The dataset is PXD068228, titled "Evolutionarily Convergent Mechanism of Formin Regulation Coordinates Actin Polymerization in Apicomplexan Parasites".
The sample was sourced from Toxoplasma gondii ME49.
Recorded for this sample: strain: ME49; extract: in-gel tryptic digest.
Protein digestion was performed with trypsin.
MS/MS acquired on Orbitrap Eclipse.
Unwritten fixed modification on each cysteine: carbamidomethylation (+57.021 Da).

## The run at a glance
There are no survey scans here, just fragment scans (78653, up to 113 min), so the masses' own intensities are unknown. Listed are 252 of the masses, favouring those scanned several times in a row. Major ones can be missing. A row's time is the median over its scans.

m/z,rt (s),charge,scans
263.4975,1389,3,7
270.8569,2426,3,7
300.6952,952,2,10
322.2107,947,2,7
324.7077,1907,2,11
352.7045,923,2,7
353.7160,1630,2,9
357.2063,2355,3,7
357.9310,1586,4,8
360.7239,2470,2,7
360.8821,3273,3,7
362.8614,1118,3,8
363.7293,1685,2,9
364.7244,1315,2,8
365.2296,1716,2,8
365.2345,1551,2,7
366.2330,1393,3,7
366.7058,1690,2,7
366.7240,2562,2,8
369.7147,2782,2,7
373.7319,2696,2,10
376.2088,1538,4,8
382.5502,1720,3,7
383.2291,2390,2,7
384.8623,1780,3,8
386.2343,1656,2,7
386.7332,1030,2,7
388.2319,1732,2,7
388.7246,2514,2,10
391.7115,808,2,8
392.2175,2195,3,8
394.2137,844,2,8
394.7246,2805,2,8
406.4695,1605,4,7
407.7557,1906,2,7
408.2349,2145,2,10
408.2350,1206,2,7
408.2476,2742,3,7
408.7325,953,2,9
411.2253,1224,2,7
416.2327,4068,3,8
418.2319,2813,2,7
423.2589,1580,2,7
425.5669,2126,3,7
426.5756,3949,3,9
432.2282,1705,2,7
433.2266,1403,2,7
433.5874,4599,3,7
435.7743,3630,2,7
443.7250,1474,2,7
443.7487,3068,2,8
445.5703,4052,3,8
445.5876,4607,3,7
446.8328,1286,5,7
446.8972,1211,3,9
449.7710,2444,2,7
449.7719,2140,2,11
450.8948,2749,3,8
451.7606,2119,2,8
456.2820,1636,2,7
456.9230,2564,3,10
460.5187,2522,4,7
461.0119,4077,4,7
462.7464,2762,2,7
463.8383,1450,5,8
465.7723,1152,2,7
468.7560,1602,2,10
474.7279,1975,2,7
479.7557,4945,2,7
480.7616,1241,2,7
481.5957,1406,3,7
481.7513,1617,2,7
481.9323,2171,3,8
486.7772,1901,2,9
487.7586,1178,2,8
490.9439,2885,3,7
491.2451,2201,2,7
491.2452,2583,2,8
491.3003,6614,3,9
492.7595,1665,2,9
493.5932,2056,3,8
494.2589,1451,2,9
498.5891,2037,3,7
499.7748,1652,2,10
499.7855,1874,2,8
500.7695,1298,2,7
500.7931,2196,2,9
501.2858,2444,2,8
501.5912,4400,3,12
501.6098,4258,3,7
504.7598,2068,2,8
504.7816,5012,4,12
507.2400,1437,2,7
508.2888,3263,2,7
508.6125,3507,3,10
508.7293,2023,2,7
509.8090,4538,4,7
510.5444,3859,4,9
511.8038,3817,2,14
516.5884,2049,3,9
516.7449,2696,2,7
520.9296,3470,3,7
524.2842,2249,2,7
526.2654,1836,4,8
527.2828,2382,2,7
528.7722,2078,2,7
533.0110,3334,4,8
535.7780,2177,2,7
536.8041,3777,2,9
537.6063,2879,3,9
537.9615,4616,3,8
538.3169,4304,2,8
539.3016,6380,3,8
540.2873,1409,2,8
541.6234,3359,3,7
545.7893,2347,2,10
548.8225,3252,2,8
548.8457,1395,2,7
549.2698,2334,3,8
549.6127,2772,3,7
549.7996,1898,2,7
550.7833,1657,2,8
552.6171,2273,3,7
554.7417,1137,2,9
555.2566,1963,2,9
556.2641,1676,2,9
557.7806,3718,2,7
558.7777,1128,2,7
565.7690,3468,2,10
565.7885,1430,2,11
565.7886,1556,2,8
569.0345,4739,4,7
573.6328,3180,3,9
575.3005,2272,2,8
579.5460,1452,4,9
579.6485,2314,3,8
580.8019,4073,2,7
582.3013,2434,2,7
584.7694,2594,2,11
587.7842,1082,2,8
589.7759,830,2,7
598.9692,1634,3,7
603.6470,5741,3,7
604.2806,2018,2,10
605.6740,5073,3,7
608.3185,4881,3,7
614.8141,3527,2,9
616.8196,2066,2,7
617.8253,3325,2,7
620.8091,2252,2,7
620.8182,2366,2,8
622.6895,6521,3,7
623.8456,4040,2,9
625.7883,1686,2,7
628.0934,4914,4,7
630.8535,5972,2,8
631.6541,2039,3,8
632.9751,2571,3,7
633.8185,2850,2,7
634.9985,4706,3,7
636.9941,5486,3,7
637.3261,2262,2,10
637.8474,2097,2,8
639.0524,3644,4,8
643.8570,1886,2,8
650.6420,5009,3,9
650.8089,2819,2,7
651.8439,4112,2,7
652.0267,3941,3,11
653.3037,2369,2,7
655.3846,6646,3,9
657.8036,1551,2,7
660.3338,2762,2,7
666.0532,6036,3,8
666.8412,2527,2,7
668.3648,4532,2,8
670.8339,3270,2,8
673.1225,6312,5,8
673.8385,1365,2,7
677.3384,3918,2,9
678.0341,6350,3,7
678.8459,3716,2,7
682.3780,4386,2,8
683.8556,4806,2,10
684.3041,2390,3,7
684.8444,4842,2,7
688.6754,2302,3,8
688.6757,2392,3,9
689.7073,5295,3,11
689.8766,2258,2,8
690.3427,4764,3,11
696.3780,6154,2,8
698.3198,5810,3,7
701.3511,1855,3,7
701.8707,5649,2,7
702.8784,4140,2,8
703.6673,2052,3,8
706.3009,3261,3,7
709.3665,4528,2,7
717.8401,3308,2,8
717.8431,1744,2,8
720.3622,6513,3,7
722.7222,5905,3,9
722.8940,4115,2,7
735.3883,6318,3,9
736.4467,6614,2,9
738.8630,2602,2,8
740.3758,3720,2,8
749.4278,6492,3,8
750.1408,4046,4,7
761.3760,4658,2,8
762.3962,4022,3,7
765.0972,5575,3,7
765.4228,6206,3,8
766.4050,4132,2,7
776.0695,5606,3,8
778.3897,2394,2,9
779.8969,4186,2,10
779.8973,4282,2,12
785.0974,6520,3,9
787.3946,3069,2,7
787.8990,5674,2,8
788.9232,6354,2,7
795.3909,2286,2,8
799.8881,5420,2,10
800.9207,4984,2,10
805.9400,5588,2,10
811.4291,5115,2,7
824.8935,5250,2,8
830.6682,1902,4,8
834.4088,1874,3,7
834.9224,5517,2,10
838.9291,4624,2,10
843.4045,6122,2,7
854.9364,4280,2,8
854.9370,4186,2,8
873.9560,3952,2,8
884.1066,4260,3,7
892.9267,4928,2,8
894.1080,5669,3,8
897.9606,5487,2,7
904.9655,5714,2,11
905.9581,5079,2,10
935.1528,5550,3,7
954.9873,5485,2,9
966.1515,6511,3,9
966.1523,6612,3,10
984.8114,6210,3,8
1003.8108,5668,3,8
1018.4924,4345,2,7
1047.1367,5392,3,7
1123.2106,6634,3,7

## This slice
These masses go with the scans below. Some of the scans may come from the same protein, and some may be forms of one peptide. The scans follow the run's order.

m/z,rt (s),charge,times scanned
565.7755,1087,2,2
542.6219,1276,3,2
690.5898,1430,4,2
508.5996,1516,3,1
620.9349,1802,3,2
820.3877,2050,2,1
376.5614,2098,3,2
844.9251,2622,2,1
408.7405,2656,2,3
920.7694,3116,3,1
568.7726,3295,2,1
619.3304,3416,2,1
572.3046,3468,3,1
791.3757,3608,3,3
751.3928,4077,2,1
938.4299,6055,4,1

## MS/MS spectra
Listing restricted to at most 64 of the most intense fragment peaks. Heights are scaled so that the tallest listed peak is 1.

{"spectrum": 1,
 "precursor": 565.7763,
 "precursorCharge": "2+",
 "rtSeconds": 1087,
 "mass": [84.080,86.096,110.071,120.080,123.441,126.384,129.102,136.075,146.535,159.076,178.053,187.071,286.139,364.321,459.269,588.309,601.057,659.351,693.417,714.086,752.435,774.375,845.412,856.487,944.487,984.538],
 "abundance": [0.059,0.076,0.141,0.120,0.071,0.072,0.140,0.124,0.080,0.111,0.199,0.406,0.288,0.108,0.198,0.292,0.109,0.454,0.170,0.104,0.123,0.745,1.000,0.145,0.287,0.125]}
Marked peaks: 459.269 is y4, 588.309 is y5, 659.351 is y6, 774.375 is y7, 845.412 is y8, 944.487 is y9, 187.071 is b2, 286.139 is b3, 159.076 is a2
Suggested sequence: GEVADAEAVNR
Conf.: 99%

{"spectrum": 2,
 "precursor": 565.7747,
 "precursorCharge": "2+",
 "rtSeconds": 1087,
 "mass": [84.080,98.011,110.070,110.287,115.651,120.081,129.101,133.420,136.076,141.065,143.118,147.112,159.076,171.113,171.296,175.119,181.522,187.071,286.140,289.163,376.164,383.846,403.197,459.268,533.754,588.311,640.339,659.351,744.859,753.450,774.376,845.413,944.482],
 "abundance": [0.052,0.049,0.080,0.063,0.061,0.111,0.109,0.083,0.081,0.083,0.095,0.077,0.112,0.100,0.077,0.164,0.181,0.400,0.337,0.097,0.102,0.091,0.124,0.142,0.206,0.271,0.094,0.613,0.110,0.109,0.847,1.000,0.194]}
Same precursor as scan 1 and at about the same time. Shared peaks include that scan's b2, b3, y4, y5, y6, y7, y8 and y9.
Marked peaks: 175.119 is y1, 289.163 is y2, 459.268 is y4, 588.311 is y5, 659.351 is y6, 774.376 is y7, 845.413 is y8, 944.482 is y9, 187.071 is b2, 286.140 is b3, 159.076 is a2, 143.118 is int(VA-CO), 171.113 is int(VA)
Suggested sequence: GEVADAEAVNR
Conf.: 99%

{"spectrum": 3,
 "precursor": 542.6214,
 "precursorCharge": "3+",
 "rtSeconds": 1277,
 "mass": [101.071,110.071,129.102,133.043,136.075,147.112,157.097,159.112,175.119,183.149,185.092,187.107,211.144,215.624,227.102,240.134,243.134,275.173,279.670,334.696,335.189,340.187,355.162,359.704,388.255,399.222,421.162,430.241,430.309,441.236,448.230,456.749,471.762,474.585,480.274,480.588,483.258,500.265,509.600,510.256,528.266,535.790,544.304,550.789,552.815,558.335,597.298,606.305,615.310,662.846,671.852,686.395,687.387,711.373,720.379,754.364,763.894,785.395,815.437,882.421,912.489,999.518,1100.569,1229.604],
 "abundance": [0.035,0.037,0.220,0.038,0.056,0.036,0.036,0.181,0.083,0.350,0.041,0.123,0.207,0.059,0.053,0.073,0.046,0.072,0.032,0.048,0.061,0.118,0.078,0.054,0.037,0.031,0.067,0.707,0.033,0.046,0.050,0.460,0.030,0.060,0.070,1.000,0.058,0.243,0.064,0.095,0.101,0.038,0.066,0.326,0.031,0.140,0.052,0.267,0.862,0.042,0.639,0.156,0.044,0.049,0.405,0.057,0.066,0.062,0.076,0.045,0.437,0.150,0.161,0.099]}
Marked peaks: 175.119 is y1, 430.241 is y4, 215.624 is y4^2+, 558.335 is y5, 279.670 is y5^2+, 686.395 is y6, 815.437 is y7, 912.489 is y8, 456.749 is y8^2+, 999.518 is y9, 500.265 is y9^2+, 1100.569 is y10, 550.789 is y10^2+, 1229.604 is y11, 615.310 is y11^2+, 671.852 is y12^2+, 720.379 is y13^2+, 480.588 is y13^3+, 763.894 is y14^2+, 509.600 is y14^3+, 187.107 is b2, 334.696 is y6-H2O^2+, 335.189 is y6-NH3^2+, 606.305 is y11-H2O^2+, 662.846 is y12-H2O^2+, 711.373 is y13-H2O^2+, 159.112 is a2, 157.097 is int(SP-CO), 183.149 is int(PL-CO), 185.092 is int(SP), 211.144 is int(PL), 227.102 is int(PE), 243.134 is int(LE), 340.187 is int(PLE), 355.162 is int(PEQ), 441.236 is int(PLET), 483.258 is int(PEQK), 528.266 is int(PLETS), 101.071 is imm(Q)
Suggested sequence: VSPLETSPEQKPASR
Conf.: 99%

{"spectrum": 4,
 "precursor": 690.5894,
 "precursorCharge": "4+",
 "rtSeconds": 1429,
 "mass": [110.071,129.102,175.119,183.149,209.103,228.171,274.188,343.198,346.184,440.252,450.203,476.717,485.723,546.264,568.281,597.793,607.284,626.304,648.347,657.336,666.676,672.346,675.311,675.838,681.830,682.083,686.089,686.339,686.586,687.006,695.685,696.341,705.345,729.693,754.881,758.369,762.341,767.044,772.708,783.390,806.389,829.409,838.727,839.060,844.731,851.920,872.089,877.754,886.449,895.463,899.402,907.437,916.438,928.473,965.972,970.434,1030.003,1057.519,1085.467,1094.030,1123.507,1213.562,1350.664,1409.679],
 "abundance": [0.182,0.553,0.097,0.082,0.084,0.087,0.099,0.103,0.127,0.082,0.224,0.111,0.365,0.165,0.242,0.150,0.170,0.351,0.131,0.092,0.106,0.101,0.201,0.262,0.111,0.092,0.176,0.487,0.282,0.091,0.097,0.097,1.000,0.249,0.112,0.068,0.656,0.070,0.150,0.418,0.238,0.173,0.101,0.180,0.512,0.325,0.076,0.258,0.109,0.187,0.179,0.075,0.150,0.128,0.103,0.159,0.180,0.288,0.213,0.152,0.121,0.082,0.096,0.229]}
Marked peaks: 175.119 is y1, 346.184 is y3, 546.264 is y5, 675.311 is y6, 762.341 is y7, 899.402 is y8, 450.203 is y8^2+, 970.434 is y9, 485.723 is y9^2+, 1085.467 is y10, 1213.562 is y11, 607.284 is y11^2+, 1409.679 is y13, 705.345 is y13^2+, 754.881 is y14^2+, 783.390 is y15^2+, 851.920 is y16^2+, 568.281 is y16^3+, 916.438 is y17^2+, 965.972 is y18^2+, 1030.003 is y20^2+, 687.006 is y20^3+, 1094.030 is y22^2+, 729.693 is y22^3+, 772.708 is y23^3+, 806.389 is y24^3+, 844.731 is y25^3+, 877.754 is y26^3+, 228.171 is b2, 343.198 is b3, 758.369 is b8, 829.409 is b9, 928.473 is b10, 1057.519 is b11, 597.793 is b12^2+, 626.304 is b13^2+, 1350.664 is b14, 675.838 is b14^2+, 895.463 is b18^2+, 666.676 is b20^3+, 695.685 is b21^3+, 476.717 is y9-H2O^2+, 696.341 is y13-H2O^2+, 907.437 is y17-H2O^2+, 886.449 is b18-H2O^2+, 686.089 is precursor-H2O^4+, 686.339 is precursor-NH3^4+, 209.103 is int(AH), 440.252 is int(PVKD), 648.347 is int(PVKDAH), 110.071 is imm(H), 686.586 is precursor-NH3^4+ isotope
Suggested sequence: KVDTEGAGAVEHGVPVKDAHSEAEGNR
Conf.: 99%

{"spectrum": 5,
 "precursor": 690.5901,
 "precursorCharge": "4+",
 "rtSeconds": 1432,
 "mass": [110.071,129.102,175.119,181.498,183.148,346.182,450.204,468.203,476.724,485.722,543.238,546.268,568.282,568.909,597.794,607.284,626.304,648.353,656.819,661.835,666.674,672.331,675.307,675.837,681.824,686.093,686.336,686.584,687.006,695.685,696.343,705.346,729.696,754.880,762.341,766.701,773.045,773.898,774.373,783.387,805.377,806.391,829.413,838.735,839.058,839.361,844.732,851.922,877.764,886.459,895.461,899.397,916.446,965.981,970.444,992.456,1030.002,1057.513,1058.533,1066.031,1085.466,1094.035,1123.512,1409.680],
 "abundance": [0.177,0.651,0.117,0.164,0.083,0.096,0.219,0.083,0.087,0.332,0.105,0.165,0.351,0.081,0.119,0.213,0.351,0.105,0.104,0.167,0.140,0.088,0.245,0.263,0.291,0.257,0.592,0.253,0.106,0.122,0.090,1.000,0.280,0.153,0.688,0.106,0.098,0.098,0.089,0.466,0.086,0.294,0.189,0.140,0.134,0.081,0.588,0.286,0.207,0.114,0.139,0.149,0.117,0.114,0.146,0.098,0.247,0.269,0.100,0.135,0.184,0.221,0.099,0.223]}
Same precursor as scan 4 and at about the same time. The peaks in common include scan 4's y18^2+, y20^2+, y20^3+, y22^2+, y22^3+, y24^3+, y25^3+ and y26^3+.
Marked peaks: 175.119 is y1, 346.182 is y3, 546.268 is y5, 675.307 is y6, 762.341 is y7, 899.397 is y8, 450.204 is y8^2+, 970.444 is y9, 485.722 is y9^2+, 1085.466 is y10, 543.238 is y10^2+, 607.284 is y11^2+, 656.819 is y12^2+, 1409.680 is y13, 705.346 is y13^2+, 754.880 is y14^2+, 783.387 is y15^2+, 851.922 is y16^2+, 568.282 is y16^3+, 916.446 is y17^2+, 965.981 is y18^2+, 1030.002 is y20^2+, 687.006 is y20^3+, 1094.035 is y22^2+, 729.696 is y22^3+, 806.391 is y24^3+, 844.732 is y25^3+, 877.764 is y26^3+, 829.413 is b9, 1057.513 is b11, 597.794 is b12^2+, 626.304 is b13^2+, 675.837 is b14^2+, 773.898 is b16^2+, 895.461 is b18^2+, 666.674 is b20^3+, 695.685 is b21^3+, 476.724 is y9-H2O^2+, 696.343 is y13-H2O^2+, 774.373 is y15-H2O^2+, 886.459 is b18-H2O^2+, 686.093 is precursor-H2O^4+, 686.336 is precursor-NH3^4+, 648.353 is int(PVKDAH), 110.071 is imm(H), 686.584 is precursor-NH3^4+ isotope
Suggested sequence: KVDTEGAGAVEHGVPVKDAHSEAEGNR
Conf.: 99%

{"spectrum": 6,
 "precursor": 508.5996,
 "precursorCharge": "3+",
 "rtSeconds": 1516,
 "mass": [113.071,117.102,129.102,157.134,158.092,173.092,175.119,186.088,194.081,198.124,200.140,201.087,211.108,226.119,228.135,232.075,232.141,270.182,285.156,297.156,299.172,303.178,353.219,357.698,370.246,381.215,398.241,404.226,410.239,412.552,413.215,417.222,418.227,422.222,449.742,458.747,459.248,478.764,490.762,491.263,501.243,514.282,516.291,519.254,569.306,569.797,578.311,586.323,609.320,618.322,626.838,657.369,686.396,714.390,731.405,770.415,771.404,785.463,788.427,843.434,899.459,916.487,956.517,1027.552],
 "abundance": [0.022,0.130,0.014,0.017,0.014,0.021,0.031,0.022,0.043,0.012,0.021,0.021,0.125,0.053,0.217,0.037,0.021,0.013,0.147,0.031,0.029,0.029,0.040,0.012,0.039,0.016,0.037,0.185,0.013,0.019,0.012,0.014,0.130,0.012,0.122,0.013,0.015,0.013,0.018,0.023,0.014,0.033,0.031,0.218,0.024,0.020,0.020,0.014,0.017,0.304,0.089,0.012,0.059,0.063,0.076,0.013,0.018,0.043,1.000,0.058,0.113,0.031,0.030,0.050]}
Marked peaks: 657.369 is y6, 714.390 is y7, 357.698 is y7^2+, 843.434 is y8, 422.222 is y8^2+, 956.517 is y9, 478.764 is y9^2+, 1027.552 is y10, 514.282 is y10^2+, 578.311 is y11^2+, 626.838 is y12^2+, 418.227 is y12^3+, 201.087 is b2, 129.102 is y1-H2O, 569.306 is y5-NH3, 285.156 is y5-NH3^2+, 413.215 is y8-H2O^2+, 569.797 is y11-NH3^2+, 618.322 is y12-NH3^2+, 173.092 is a2, 297.156 is int(APQ), 410.239 is int(PQAL)
Suggested sequence: EAAPQALEGAERPGK
Conf.: 99%
Likely also present: VQGLVDTAGR (2+), giving 175.119 is y1, 228.135 is b2, 232.141 is y2, 303.178 is y3, 398.241 is b4, 404.226 is y4, 519.254 is y5, 731.405 is y7, 788.427 is y8, 916.487 is y9

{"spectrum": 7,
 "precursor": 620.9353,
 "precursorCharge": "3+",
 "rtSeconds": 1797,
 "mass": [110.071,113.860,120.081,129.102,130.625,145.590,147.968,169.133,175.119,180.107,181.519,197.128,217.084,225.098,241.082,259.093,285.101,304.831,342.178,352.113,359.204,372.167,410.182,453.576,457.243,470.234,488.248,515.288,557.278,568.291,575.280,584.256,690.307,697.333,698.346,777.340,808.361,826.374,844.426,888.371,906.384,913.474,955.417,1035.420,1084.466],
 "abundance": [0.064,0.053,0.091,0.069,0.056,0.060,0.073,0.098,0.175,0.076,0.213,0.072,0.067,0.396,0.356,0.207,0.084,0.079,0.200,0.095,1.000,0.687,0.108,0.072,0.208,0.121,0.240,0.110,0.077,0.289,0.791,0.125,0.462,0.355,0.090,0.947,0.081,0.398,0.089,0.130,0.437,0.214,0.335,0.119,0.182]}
Marked peaks: 175.119 is y1, 359.204 is y3, 180.107 is y3^2+, 488.248 is y4, 575.280 is y5, 690.307 is y6, 777.340 is y7, 906.384 is y8, 1035.420 is y9, 225.098 is b2, 372.167 is b3, 568.291 is b5, 697.333 is b6, 826.374 is b7, 955.417 is b8, 1084.466 is b9, 342.178 is y3-NH3, 470.234 is y4-H2O, 888.371 is y8-H2O, 808.361 is b7-H2O, 169.133 is int(PV-CO), 197.128 is int(PV), 217.084 is int(ES), 241.082 is int(EE-H2O), 259.093 is int(EE), 584.256 is int(PVEEE), 110.071 is imm(H), 120.081 is imm(F)
Suggested sequence: SHFPVEEEESDSEPSR
Conf.: 99%

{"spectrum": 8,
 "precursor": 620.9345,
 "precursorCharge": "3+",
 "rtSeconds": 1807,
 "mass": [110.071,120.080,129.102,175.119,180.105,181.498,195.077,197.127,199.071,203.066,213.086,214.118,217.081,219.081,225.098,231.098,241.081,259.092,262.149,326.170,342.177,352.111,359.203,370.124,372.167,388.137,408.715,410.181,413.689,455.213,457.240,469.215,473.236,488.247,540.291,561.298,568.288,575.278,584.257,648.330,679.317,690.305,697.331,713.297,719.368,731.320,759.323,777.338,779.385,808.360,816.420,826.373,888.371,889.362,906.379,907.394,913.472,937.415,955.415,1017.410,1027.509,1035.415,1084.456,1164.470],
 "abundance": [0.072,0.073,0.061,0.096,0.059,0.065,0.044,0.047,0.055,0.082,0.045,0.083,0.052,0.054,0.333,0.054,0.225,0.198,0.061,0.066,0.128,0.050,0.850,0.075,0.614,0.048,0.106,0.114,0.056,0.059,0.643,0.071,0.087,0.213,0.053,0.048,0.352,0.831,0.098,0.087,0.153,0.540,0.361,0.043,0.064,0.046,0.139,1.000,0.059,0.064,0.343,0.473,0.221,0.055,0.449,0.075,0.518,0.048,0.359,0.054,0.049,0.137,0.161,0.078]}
The same precursor as scan 7 and at about the same time. Recurring here: that scan's y3, y3^2+, y4, y5, y6, y7, y8 and y9.
Marked peaks: 175.119 is y1, 262.149 is y2, 359.203 is y3, 180.105 is y3^2+, 488.247 is y4, 575.278 is y5, 690.305 is y6, 777.338 is y7, 906.379 is y8, 1035.415 is y9, 1164.470 is y10, 225.098 is b2, 372.167 is b3, 469.215 is b4, 568.288 is b5, 697.331 is b6, 826.373 is b7, 413.689 is b7^2+, 955.415 is b8, 1084.456 is b9, 342.177 is y3-NH3, 759.323 is y7-H2O, 888.371 is y8-H2O, 1017.410 is y9-H2O, 679.317 is b6-H2O, 808.360 is b7-H2O, 540.291 is a5, 197.127 is int(PV), 199.071 is int(ES-H2O), 203.066 is int(SD), 217.081 is int(ES), 231.098 is int(EE-CO), 241.081 is int(EE-H2O), 259.092 is int(EE), 326.170 is int(PVE), 370.124 is int(EEE-H2O), 388.137 is int(EEE), 455.213 is int(PVEE), 473.236 is int(FPVE), 584.257 is int(PVEEE), 713.297 is int(PVEEEE), 110.071 is imm(H), 120.080 is imm(F)
Suggested sequence: SHFPVEEEESDSEPSR
Conf.: 98%

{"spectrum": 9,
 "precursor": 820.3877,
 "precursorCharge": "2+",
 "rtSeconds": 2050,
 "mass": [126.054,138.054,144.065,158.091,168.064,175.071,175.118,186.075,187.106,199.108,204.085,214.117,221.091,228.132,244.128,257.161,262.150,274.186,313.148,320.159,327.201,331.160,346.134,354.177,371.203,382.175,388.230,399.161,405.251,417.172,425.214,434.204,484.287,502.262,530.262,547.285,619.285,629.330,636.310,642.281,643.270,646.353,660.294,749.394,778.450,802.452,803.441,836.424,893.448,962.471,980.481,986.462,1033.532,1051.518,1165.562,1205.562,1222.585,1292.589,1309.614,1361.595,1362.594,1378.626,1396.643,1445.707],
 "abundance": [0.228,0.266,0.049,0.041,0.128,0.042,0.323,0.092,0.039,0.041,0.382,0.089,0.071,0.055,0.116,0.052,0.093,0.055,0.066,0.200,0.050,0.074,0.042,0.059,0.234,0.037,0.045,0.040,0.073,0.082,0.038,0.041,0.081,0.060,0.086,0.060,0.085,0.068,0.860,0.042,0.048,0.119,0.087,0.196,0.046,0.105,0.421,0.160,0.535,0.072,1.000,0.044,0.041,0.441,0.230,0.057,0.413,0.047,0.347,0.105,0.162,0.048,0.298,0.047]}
Marked peaks: 175.118 is y1, 262.150 is y2, 425.214 is y3, 636.310 is y5, 749.394 is y6, 836.424 is y7, 893.448 is y8, 980.481 is y9, 1051.518 is y10, 1165.562 is y11, 1222.585 is y12, 1309.614 is y13, 1396.643 is y14, 244.128 is b3, 331.160 is b4, 660.294 is b8, 1378.626 is b15, 158.091 is y1-NH3, 619.285 is y5-NH3, 962.471 is y9-H2O, 1205.562 is y12-NH3, 1292.589 is y13-NH3, 313.148 is b4-H2O, 642.281 is b8-H2O, 643.270 is b8-NH3, 986.462 is b12-H2O, 1361.595 is b15-NH3, 175.071 is int(SS), 187.106 is int(VS), 346.134 is int(SSGN), 1362.594 is b15-NH3 isotope
Suggested sequence: SGVSSGNASGSLPNYSR
Conf.: 99%

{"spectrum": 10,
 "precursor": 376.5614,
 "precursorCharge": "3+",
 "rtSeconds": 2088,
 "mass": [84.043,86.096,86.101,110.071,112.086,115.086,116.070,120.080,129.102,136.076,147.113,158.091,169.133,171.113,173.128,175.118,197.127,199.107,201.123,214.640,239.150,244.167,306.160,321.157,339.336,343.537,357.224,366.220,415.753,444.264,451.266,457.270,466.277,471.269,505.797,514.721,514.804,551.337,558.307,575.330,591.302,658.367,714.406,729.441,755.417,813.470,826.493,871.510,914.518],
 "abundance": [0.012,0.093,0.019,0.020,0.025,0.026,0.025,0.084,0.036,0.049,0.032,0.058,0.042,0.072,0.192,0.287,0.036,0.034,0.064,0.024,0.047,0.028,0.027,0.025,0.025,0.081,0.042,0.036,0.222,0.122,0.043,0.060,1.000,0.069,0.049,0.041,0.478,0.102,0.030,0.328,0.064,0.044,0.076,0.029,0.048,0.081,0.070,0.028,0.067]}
Marked peaks: 175.118 is y1, 575.330 is y5, 366.220 is y6^2+, 415.753 is y7^2+, 466.277 is y8^2+, 514.804 is y9^2+, 343.537 is y9^3+, 197.127 is b2, 158.091 is y1-NH3, 558.307 is y5-NH3, 714.406 is y6-NH3, 813.470 is y7-NH3, 914.518 is y8-NH3, 457.270 is y8-H2O^2+, 505.797 is y9-H2O^2+, 169.133 is a2, 171.113 is int(PT-CO), 173.128 is int(TV-CO), 199.107 is int(PT), 201.123 is int(TV), 357.224 is int(TVR), 112.086 is imm(R-NH3), 120.080 is imm(F)
Suggested sequence: VPTVRPGFVR
Conf.: 99%

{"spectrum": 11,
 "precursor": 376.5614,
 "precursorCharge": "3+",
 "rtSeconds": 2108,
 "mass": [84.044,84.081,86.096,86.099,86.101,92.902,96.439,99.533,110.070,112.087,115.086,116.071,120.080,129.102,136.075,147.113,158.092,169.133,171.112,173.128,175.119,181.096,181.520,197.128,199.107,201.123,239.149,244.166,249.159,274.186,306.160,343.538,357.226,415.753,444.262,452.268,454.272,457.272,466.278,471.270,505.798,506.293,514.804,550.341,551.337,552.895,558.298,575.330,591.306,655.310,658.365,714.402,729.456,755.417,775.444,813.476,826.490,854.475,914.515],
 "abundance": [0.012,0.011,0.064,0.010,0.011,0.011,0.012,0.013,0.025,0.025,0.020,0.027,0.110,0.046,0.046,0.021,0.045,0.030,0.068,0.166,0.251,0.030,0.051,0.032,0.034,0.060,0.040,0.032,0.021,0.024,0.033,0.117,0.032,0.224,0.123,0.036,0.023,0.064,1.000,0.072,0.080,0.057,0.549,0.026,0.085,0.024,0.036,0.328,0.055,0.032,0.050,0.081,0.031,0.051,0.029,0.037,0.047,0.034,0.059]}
The same precursor as scan 10 and at about the same time. The peaks in common include scan 10's b2, y1, y5, y7^2+, y8^2+, y9^2+ and y9^3+.
Marked peaks: 175.119 is y1, 274.186 is y2, 575.330 is y5, 415.753 is y7^2+, 466.278 is y8^2+, 514.804 is y9^2+, 343.538 is y9^3+, 197.128 is b2, 158.092 is y1-NH3, 558.298 is y5-NH3, 714.402 is y6-NH3, 813.476 is y7-NH3, 914.515 is y8-NH3, 457.272 is y8-H2O^2+, 505.798 is y9-H2O^2+, 506.293 is y9-NH3^2+, 169.133 is a2, 171.112 is int(PT-CO), 173.128 is int(TV-CO), 181.096 is int(PT-H2O), 199.107 is int(PT), 201.123 is int(TV), 357.226 is int(TVR), 112.087 is imm(R-NH3), 120.080 is imm(F)
Suggested sequence: VPTVRPGFVR
Conf.: 99%

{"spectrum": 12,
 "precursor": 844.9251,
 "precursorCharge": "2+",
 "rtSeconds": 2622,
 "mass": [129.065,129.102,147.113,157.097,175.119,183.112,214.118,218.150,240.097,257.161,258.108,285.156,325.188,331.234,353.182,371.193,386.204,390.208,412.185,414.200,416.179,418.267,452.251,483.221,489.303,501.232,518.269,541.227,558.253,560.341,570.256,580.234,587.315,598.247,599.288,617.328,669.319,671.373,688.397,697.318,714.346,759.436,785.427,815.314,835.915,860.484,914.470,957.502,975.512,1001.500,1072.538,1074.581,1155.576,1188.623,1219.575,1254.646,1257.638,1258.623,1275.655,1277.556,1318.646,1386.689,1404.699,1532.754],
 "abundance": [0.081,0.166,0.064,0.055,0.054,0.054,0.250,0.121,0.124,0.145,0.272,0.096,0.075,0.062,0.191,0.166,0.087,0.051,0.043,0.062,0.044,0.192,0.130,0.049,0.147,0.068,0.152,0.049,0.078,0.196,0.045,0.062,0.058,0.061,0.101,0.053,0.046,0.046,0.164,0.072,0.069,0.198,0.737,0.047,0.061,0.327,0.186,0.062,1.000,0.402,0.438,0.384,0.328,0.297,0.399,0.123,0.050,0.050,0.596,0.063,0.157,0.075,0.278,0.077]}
Marked peaks: 175.119 is y1, 390.208 is y4, 518.269 is y6, 785.427 is y9, 914.470 is y10, 1001.500 is y11, 1072.538 is y12, 1219.575 is y13, 1318.646 is y14, 258.108 is b2, 371.193 is b3, 1155.576 is y13-CH4SO, 1254.646 is y14-CH4SO, 240.097 is b2-H2O, 353.182 is b3-H2O, 452.251 is b4-H2O, 599.288 is b5-H2O, 835.915 is precursor-H2O^2+, 285.156 is int(VGAG), 325.188 is int(PAVG)
Suggested sequence: EQLVM[Oxidation]ASEPAVGAGASR
Conf.: 90%

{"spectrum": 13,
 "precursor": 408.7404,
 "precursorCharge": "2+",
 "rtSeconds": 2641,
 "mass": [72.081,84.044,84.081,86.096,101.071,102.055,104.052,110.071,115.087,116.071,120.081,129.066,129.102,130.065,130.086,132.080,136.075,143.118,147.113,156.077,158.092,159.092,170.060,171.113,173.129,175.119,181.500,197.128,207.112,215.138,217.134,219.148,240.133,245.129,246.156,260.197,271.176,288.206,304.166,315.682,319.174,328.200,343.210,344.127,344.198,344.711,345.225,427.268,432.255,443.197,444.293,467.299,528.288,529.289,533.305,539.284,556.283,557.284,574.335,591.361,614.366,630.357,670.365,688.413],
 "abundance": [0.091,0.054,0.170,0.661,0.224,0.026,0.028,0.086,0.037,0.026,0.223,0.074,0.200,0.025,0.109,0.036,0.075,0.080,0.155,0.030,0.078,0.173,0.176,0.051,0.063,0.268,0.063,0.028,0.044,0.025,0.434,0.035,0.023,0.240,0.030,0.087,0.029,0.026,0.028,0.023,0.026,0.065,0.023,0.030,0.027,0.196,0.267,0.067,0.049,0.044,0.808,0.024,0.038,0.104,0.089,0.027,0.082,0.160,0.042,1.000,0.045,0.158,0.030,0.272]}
Marked peaks: 175.119 is y1, 288.206 is y2, 345.225 is y3, 444.293 is y4, 591.361 is y5, 688.413 is y6, 344.711 is y6^2+, 129.066 is b2, 158.092 is y1-NH3, 271.176 is y2-NH3, 328.200 is y3-NH3, 427.268 is y4-NH3, 574.335 is y5-NH3, 101.071 is a2, 143.118 is int(GI-CO), 171.113 is int(GI), 217.134 is int(PF-CO), 245.129 is int(PF), 304.166 is int(FVG), 344.198 is int(PFV), 72.081 is imm(V), 86.096 is imm(L/I), 120.081 is imm(F)
Suggested sequence: GAPFVGIR
Conf.: 99%

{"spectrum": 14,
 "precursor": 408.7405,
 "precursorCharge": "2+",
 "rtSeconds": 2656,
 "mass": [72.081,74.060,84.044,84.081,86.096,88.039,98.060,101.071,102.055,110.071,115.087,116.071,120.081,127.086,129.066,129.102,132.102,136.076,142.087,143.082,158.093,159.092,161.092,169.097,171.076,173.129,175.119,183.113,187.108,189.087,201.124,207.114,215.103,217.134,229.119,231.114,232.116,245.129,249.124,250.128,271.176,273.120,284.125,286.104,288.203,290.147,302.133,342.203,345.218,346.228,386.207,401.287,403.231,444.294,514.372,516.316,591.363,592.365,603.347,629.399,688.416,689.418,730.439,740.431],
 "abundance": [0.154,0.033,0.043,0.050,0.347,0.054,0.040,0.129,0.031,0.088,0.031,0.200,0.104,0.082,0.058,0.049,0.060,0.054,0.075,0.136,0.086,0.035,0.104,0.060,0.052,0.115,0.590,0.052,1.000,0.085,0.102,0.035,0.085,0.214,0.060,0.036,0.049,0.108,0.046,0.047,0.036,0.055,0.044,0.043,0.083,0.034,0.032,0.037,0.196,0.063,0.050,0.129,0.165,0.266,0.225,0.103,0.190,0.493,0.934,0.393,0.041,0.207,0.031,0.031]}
Same precursor as scan 13 and at about the same time. Shared peaks include scan 13's b2, y1, y2, y4, y5 and y6.
Marked peaks: 175.119 is y1, 288.203 is y2, 444.294 is y4, 591.363 is y5, 688.416 is y6, 129.066 is b2, 158.093 is y1-NH3, 271.176 is y2-NH3, 101.071 is a2, 72.081 is imm(V), 86.096 is imm(L/I), 120.081 is imm(F)
Suggested sequence: GAPFVGIR
Conf.: 99%

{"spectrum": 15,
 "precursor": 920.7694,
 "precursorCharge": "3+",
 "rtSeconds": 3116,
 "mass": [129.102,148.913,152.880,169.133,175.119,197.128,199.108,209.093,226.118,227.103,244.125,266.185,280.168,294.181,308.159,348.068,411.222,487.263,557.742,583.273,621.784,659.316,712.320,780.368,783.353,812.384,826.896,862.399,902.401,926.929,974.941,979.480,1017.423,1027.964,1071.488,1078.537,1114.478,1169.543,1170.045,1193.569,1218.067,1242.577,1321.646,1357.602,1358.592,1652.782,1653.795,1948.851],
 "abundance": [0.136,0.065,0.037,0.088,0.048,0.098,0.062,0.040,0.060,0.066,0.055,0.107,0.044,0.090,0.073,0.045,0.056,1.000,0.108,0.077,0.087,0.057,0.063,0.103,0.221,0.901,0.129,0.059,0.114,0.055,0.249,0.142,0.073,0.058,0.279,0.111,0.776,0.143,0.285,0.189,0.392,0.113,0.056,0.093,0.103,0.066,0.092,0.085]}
Marked peaks: 175.119 is y1, 487.263 is y4, 659.316 is y6, 902.401 is y8, 1017.423 is y9, 1114.478 is y10, 557.742 is y10^2+, 1242.577 is y11, 621.784 is y11^2+, 1357.602 is y12, 1652.782 is y15, 826.896 is y15^2+, 926.929 is y17^2+, 1027.964 is y19^2+, 1071.488 is y20^2+, 1169.543 is y22^2+, 1218.067 is y23^2+, 812.384 is y23^3+, 227.103 is b2, 209.093 is b2-H2O, 308.159 is b3-H2O, 199.108 is a2, 169.133 is int(PV-CO), 197.128 is int(PV), 226.118 is int(PQ), 294.181 is int(PVP), 411.222 is int(PVVD), 583.273 is int(PPVSSD), 1170.045 is y22^2+ isotope, 1653.795 is y15 isotope
Suggested sequence: EPVPPVSSDEAPVVDKPDNEGDPQSR
Conf.: 99%

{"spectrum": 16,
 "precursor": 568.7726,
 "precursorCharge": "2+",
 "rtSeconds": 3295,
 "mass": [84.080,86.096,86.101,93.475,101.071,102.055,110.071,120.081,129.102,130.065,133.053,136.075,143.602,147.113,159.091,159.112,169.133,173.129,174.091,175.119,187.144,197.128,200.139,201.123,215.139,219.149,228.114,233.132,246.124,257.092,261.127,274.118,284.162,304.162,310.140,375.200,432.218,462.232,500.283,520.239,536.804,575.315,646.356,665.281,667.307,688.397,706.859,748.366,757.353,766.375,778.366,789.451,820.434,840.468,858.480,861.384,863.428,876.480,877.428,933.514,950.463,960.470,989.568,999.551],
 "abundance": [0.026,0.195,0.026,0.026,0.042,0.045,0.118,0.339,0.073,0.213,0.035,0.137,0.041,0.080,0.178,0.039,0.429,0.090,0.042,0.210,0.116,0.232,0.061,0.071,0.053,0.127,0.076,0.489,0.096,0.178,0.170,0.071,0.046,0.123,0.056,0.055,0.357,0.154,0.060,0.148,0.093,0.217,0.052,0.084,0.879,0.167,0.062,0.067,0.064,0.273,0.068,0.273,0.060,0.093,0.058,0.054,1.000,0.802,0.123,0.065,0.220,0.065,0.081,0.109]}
Marked peaks: 175.119 is y1, 304.162 is y2, 520.239 is y4, 667.307 is y5, 766.375 is y6, 863.428 is y7, 432.218 is y7^2+, 950.463 is y8, 274.118 is b2, 748.366 is y6-H2O, 246.124 is a2, 284.162 is int(SPV), 102.055 is imm(E), 120.081 is imm(F), 159.091 is imm(W)
Suggested sequence: WSPVFSEER
Conf.: 99%

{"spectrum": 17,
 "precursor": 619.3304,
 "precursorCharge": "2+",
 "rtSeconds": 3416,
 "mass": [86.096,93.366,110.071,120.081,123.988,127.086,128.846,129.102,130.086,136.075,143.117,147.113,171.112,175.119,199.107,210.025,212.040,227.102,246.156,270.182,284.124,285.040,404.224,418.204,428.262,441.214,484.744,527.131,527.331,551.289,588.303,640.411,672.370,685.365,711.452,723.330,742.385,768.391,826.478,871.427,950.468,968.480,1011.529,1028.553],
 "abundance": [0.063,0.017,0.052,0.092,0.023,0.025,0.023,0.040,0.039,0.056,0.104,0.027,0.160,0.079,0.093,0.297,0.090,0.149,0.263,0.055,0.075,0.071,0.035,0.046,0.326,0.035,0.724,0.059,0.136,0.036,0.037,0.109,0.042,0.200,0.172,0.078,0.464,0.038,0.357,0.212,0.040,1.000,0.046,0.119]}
Marked peaks: 175.119 is y1, 246.156 is y2, 418.204 is y4, 685.365 is y7, 742.385 is y8, 871.427 is y9, 968.480 is y10, 484.744 is y10^2+, 171.112 is b2, 270.182 is b3, 950.468 is y10-H2O, 143.117 is a2, 199.107 is int(PE-CO), 227.102 is int(PE), 284.124 is int(PEG), 86.096 is imm(L/I)
Suggested sequence: GLVPEGPGLGDAR
Conf.: 99%

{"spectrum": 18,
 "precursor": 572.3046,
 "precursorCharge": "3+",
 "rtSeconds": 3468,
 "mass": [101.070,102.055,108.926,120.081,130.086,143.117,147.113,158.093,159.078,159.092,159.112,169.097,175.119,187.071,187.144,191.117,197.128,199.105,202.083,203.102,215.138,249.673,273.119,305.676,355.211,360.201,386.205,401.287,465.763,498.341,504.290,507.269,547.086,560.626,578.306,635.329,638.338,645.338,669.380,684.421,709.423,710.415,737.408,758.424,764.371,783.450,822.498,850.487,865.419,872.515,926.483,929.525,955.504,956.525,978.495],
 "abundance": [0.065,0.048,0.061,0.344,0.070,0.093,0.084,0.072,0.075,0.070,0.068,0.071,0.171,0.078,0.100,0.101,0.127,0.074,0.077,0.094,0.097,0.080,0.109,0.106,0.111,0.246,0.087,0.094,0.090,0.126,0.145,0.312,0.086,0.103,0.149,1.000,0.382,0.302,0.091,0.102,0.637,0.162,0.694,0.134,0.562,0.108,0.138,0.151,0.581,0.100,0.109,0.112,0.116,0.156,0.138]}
Marked peaks: 175.119 is y1, 360.201 is y4, 507.269 is y5, 578.306 is y6, 635.329 is y7, 764.371 is y8, 865.419 is y9, 978.495 is y10, 638.338 is b7, 737.408 is b8, 850.487 is b9, 158.093 is y1-NH3, 822.498 is a9, 159.078 is int(EG-CO), 187.071 is int(EG), 187.144 is int(LT-CO), 197.128 is int(PV), 215.138 is int(LT), 102.055 is imm(E), 120.081 is imm(F)
Suggested sequence: GRNPVGGVLTEGAFGGAR
Conf.: 99%
Likely also present: NSALLPAICGK (2+), giving 147.113 is y1, 202.083 is b2, 273.119 is b3, 386.205 is b4, 645.338 is y6, 758.424 is y7

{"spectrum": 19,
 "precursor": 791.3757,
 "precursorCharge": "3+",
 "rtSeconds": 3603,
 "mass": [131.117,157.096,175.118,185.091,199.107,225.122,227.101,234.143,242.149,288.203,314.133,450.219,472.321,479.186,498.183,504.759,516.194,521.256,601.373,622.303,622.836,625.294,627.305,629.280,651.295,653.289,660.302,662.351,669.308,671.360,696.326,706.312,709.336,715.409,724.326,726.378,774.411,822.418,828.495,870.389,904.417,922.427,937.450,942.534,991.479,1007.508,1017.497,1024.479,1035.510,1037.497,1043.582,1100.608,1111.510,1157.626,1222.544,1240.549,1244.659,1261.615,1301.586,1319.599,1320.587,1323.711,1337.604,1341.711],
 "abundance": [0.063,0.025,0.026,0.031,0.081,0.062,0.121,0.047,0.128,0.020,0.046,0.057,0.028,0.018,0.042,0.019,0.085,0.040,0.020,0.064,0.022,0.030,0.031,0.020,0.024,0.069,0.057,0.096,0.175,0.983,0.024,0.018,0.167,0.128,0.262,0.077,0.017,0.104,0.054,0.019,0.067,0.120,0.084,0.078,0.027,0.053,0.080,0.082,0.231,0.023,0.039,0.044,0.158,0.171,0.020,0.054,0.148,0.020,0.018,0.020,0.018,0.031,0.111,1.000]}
Marked peaks: 234.143 is y2, 450.219 is y4, 521.256 is y5, 622.303 is y6, 709.336 is y7, 822.418 is y8, 937.450 is y9, 1024.479 is y10, 1111.510 is y11, 1240.549 is y12, 1337.604 is y13, 669.308 is y13^2+, 653.289 is b6, 724.326 is b7, 922.427 is b9, 1035.510 is b10, 1261.615 is b12, 1222.544 is y12-H2O, 1319.599 is y13-H2O, 1320.587 is y13-NH3, 660.302 is y13-H2O^2+, 706.312 is b7-H2O, 904.417 is b9-H2O, 1017.497 is b10-H2O, 625.294 is a6, 696.326 is a7, 314.133 is int(PES), 516.194 is int(PESSD), 629.280 is int(PESSDL)
Suggested sequence: SDLEAHAPTLPESSDLSTASESK
Conf.: 99%

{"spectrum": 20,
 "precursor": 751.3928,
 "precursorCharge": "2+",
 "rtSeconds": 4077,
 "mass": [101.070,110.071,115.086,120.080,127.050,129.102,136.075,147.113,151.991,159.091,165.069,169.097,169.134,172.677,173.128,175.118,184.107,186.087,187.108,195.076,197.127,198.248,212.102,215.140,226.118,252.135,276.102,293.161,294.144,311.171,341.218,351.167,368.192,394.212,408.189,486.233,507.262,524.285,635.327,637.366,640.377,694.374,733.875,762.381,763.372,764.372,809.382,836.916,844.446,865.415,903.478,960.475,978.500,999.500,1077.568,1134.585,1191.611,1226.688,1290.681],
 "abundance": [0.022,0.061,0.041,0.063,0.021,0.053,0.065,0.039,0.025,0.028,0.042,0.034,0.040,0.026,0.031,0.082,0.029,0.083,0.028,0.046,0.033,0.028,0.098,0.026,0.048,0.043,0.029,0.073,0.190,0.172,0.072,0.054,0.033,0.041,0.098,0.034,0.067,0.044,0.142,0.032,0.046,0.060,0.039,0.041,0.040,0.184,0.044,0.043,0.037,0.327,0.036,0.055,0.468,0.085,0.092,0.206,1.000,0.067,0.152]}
Against scan 18, the neutral mass is about 213.12 Da lighter. The peaks in common include that scan's y1, y5, y7, y8, y9 and y10. Shifted by that mass: that scan's b8 to 524.285 (b6 here), b9 to 637.366 (b7 here).
Marked peaks: 175.118 is y1, 507.262 is y5, 635.327 is y7, 764.372 is y8, 865.415 is y9, 978.500 is y10, 1077.568 is y11, 1134.585 is y12, 1191.611 is y13, 1290.681 is y14, 694.374 is y15^2+, 212.102 is b2, 311.171 is b3, 368.192 is b4, 524.285 is b6, 637.366 is b7, 960.475 is y10-H2O, 195.076 is b2-NH3, 293.161 is b3-H2O, 294.144 is b3-NH3, 351.167 is b4-NH3, 408.189 is b5-NH3, 184.107 is a2, 169.134 is int(PV-CO), 186.087 is int(GGA), 197.127 is int(PV), 215.140 is int(LT), 120.080 is imm(F)
Suggested sequence: NPVGGVLTEGAFGGAR
Conf.: 99%

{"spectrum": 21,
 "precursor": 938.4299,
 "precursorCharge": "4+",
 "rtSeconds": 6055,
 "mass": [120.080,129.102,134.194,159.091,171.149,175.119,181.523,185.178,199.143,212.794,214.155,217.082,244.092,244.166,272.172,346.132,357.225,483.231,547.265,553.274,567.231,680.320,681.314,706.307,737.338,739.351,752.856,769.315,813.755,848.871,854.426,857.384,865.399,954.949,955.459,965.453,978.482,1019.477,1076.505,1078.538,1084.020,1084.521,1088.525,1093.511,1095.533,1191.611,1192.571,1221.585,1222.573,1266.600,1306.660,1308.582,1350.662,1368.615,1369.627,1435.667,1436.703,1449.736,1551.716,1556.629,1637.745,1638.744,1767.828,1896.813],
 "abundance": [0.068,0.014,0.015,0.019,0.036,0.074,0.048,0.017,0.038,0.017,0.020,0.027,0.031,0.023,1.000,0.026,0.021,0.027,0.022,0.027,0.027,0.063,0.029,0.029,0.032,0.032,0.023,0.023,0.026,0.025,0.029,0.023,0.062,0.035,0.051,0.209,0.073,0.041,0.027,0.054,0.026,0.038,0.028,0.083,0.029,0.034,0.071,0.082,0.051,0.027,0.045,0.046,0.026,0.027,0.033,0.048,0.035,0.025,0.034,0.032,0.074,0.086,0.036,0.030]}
Marked peaks: 175.119 is y1, 272.172 is y2, 954.949 is y16^2+, 1019.477 is y17^2+, 1084.020 is y18^2+, 567.231 is b5, 680.320 is b6, 737.338 is b7, 865.399 is b8, 978.482 is b9, 1093.511 is b10, 547.265 is b10^2+, 1221.585 is b11, 1368.615 is b12, 857.384 is b15^2+, 553.274 is y5-H2O, 848.871 is b15-NH3^2+, 217.082 is int(SE), 244.092 is int(DQ), 120.080 is imm(F), 159.091 is imm(W), 1084.521 is y18^2+ isotope, 1369.627 is b12 isotope
Suggested sequence: ADHWGLGQLDQFSEEESDEDLIPEWPRPSDPR
Conf.: 90%

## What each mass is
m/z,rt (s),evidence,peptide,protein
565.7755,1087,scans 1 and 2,GEVADAEAVNR,Transmembrane protein (A0A125YJI6)
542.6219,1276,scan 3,VSPLETSPEQKPASR,Transmembrane protein (A0A125YJI6)
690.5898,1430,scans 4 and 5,KVDTEGAGAVEHGVPVKDAHSEAEGNR,Transmembrane protein (A0A125YJI6)
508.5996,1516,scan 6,EAAPQALEGAERPGK,Transmembrane protein (A0A125YJI6)
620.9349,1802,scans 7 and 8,SHFPVEEEESDSEPSR,Transmembrane protein (A0A125YJI6)
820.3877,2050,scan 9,SGVSSGNASGSLPNYSR,Transmembrane protein (A0A125YJI6)
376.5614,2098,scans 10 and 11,VPTVRPGFVR,Transmembrane protein (A0A125YJI6)
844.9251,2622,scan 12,EQLVM[Oxidation]ASEPAVGAGASR,Transmembrane protein (A0A125YJI6)
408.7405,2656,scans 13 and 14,GAPFVGIR,Transmembrane protein (A0A125YJI6)
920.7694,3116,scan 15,EPVPPVSSDEAPVVDKPDNEGDPQSR,Transmembrane protein (A0A125YJI6)
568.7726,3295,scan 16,WSPVFSEER,Transmembrane protein (A0A125YJI6)
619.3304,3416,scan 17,GLVPEGPGLGDAR,Transmembrane protein (A0A125YJI6)
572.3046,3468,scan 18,GRNPVGGVLTEGAFGGAR,Transmembrane protein (A0A125YJI6)
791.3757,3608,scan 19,SDLEAHAPTLPESSDLSTASESK,Transmembrane protein (A0A125YJI6)
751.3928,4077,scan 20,NPVGGVLTEGAFGGAR,Transmembrane protein (A0A125YJI6)
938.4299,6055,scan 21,ADHWGLGQLDQFSEEESDEDLIPEWPRPSDPR,Transmembrane protein (A0A125YJI6)

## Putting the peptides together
- Scans 1, 2, 3, 4, 5, 6, 7, 8, 9, 10, 11, 12, 13, 14, 15, 16, 17, 18, 19, 20 and 21: 16 peptides of Transmembrane protein (TGME49_216060, A0A125YJI6). These scans cover residues 18-34, 117-142, 281-303, 308-322, 343-369, 395-411, 476-520, 540-548, 563-588, 648-668, 711-726 and 752-766 of its 784 residues.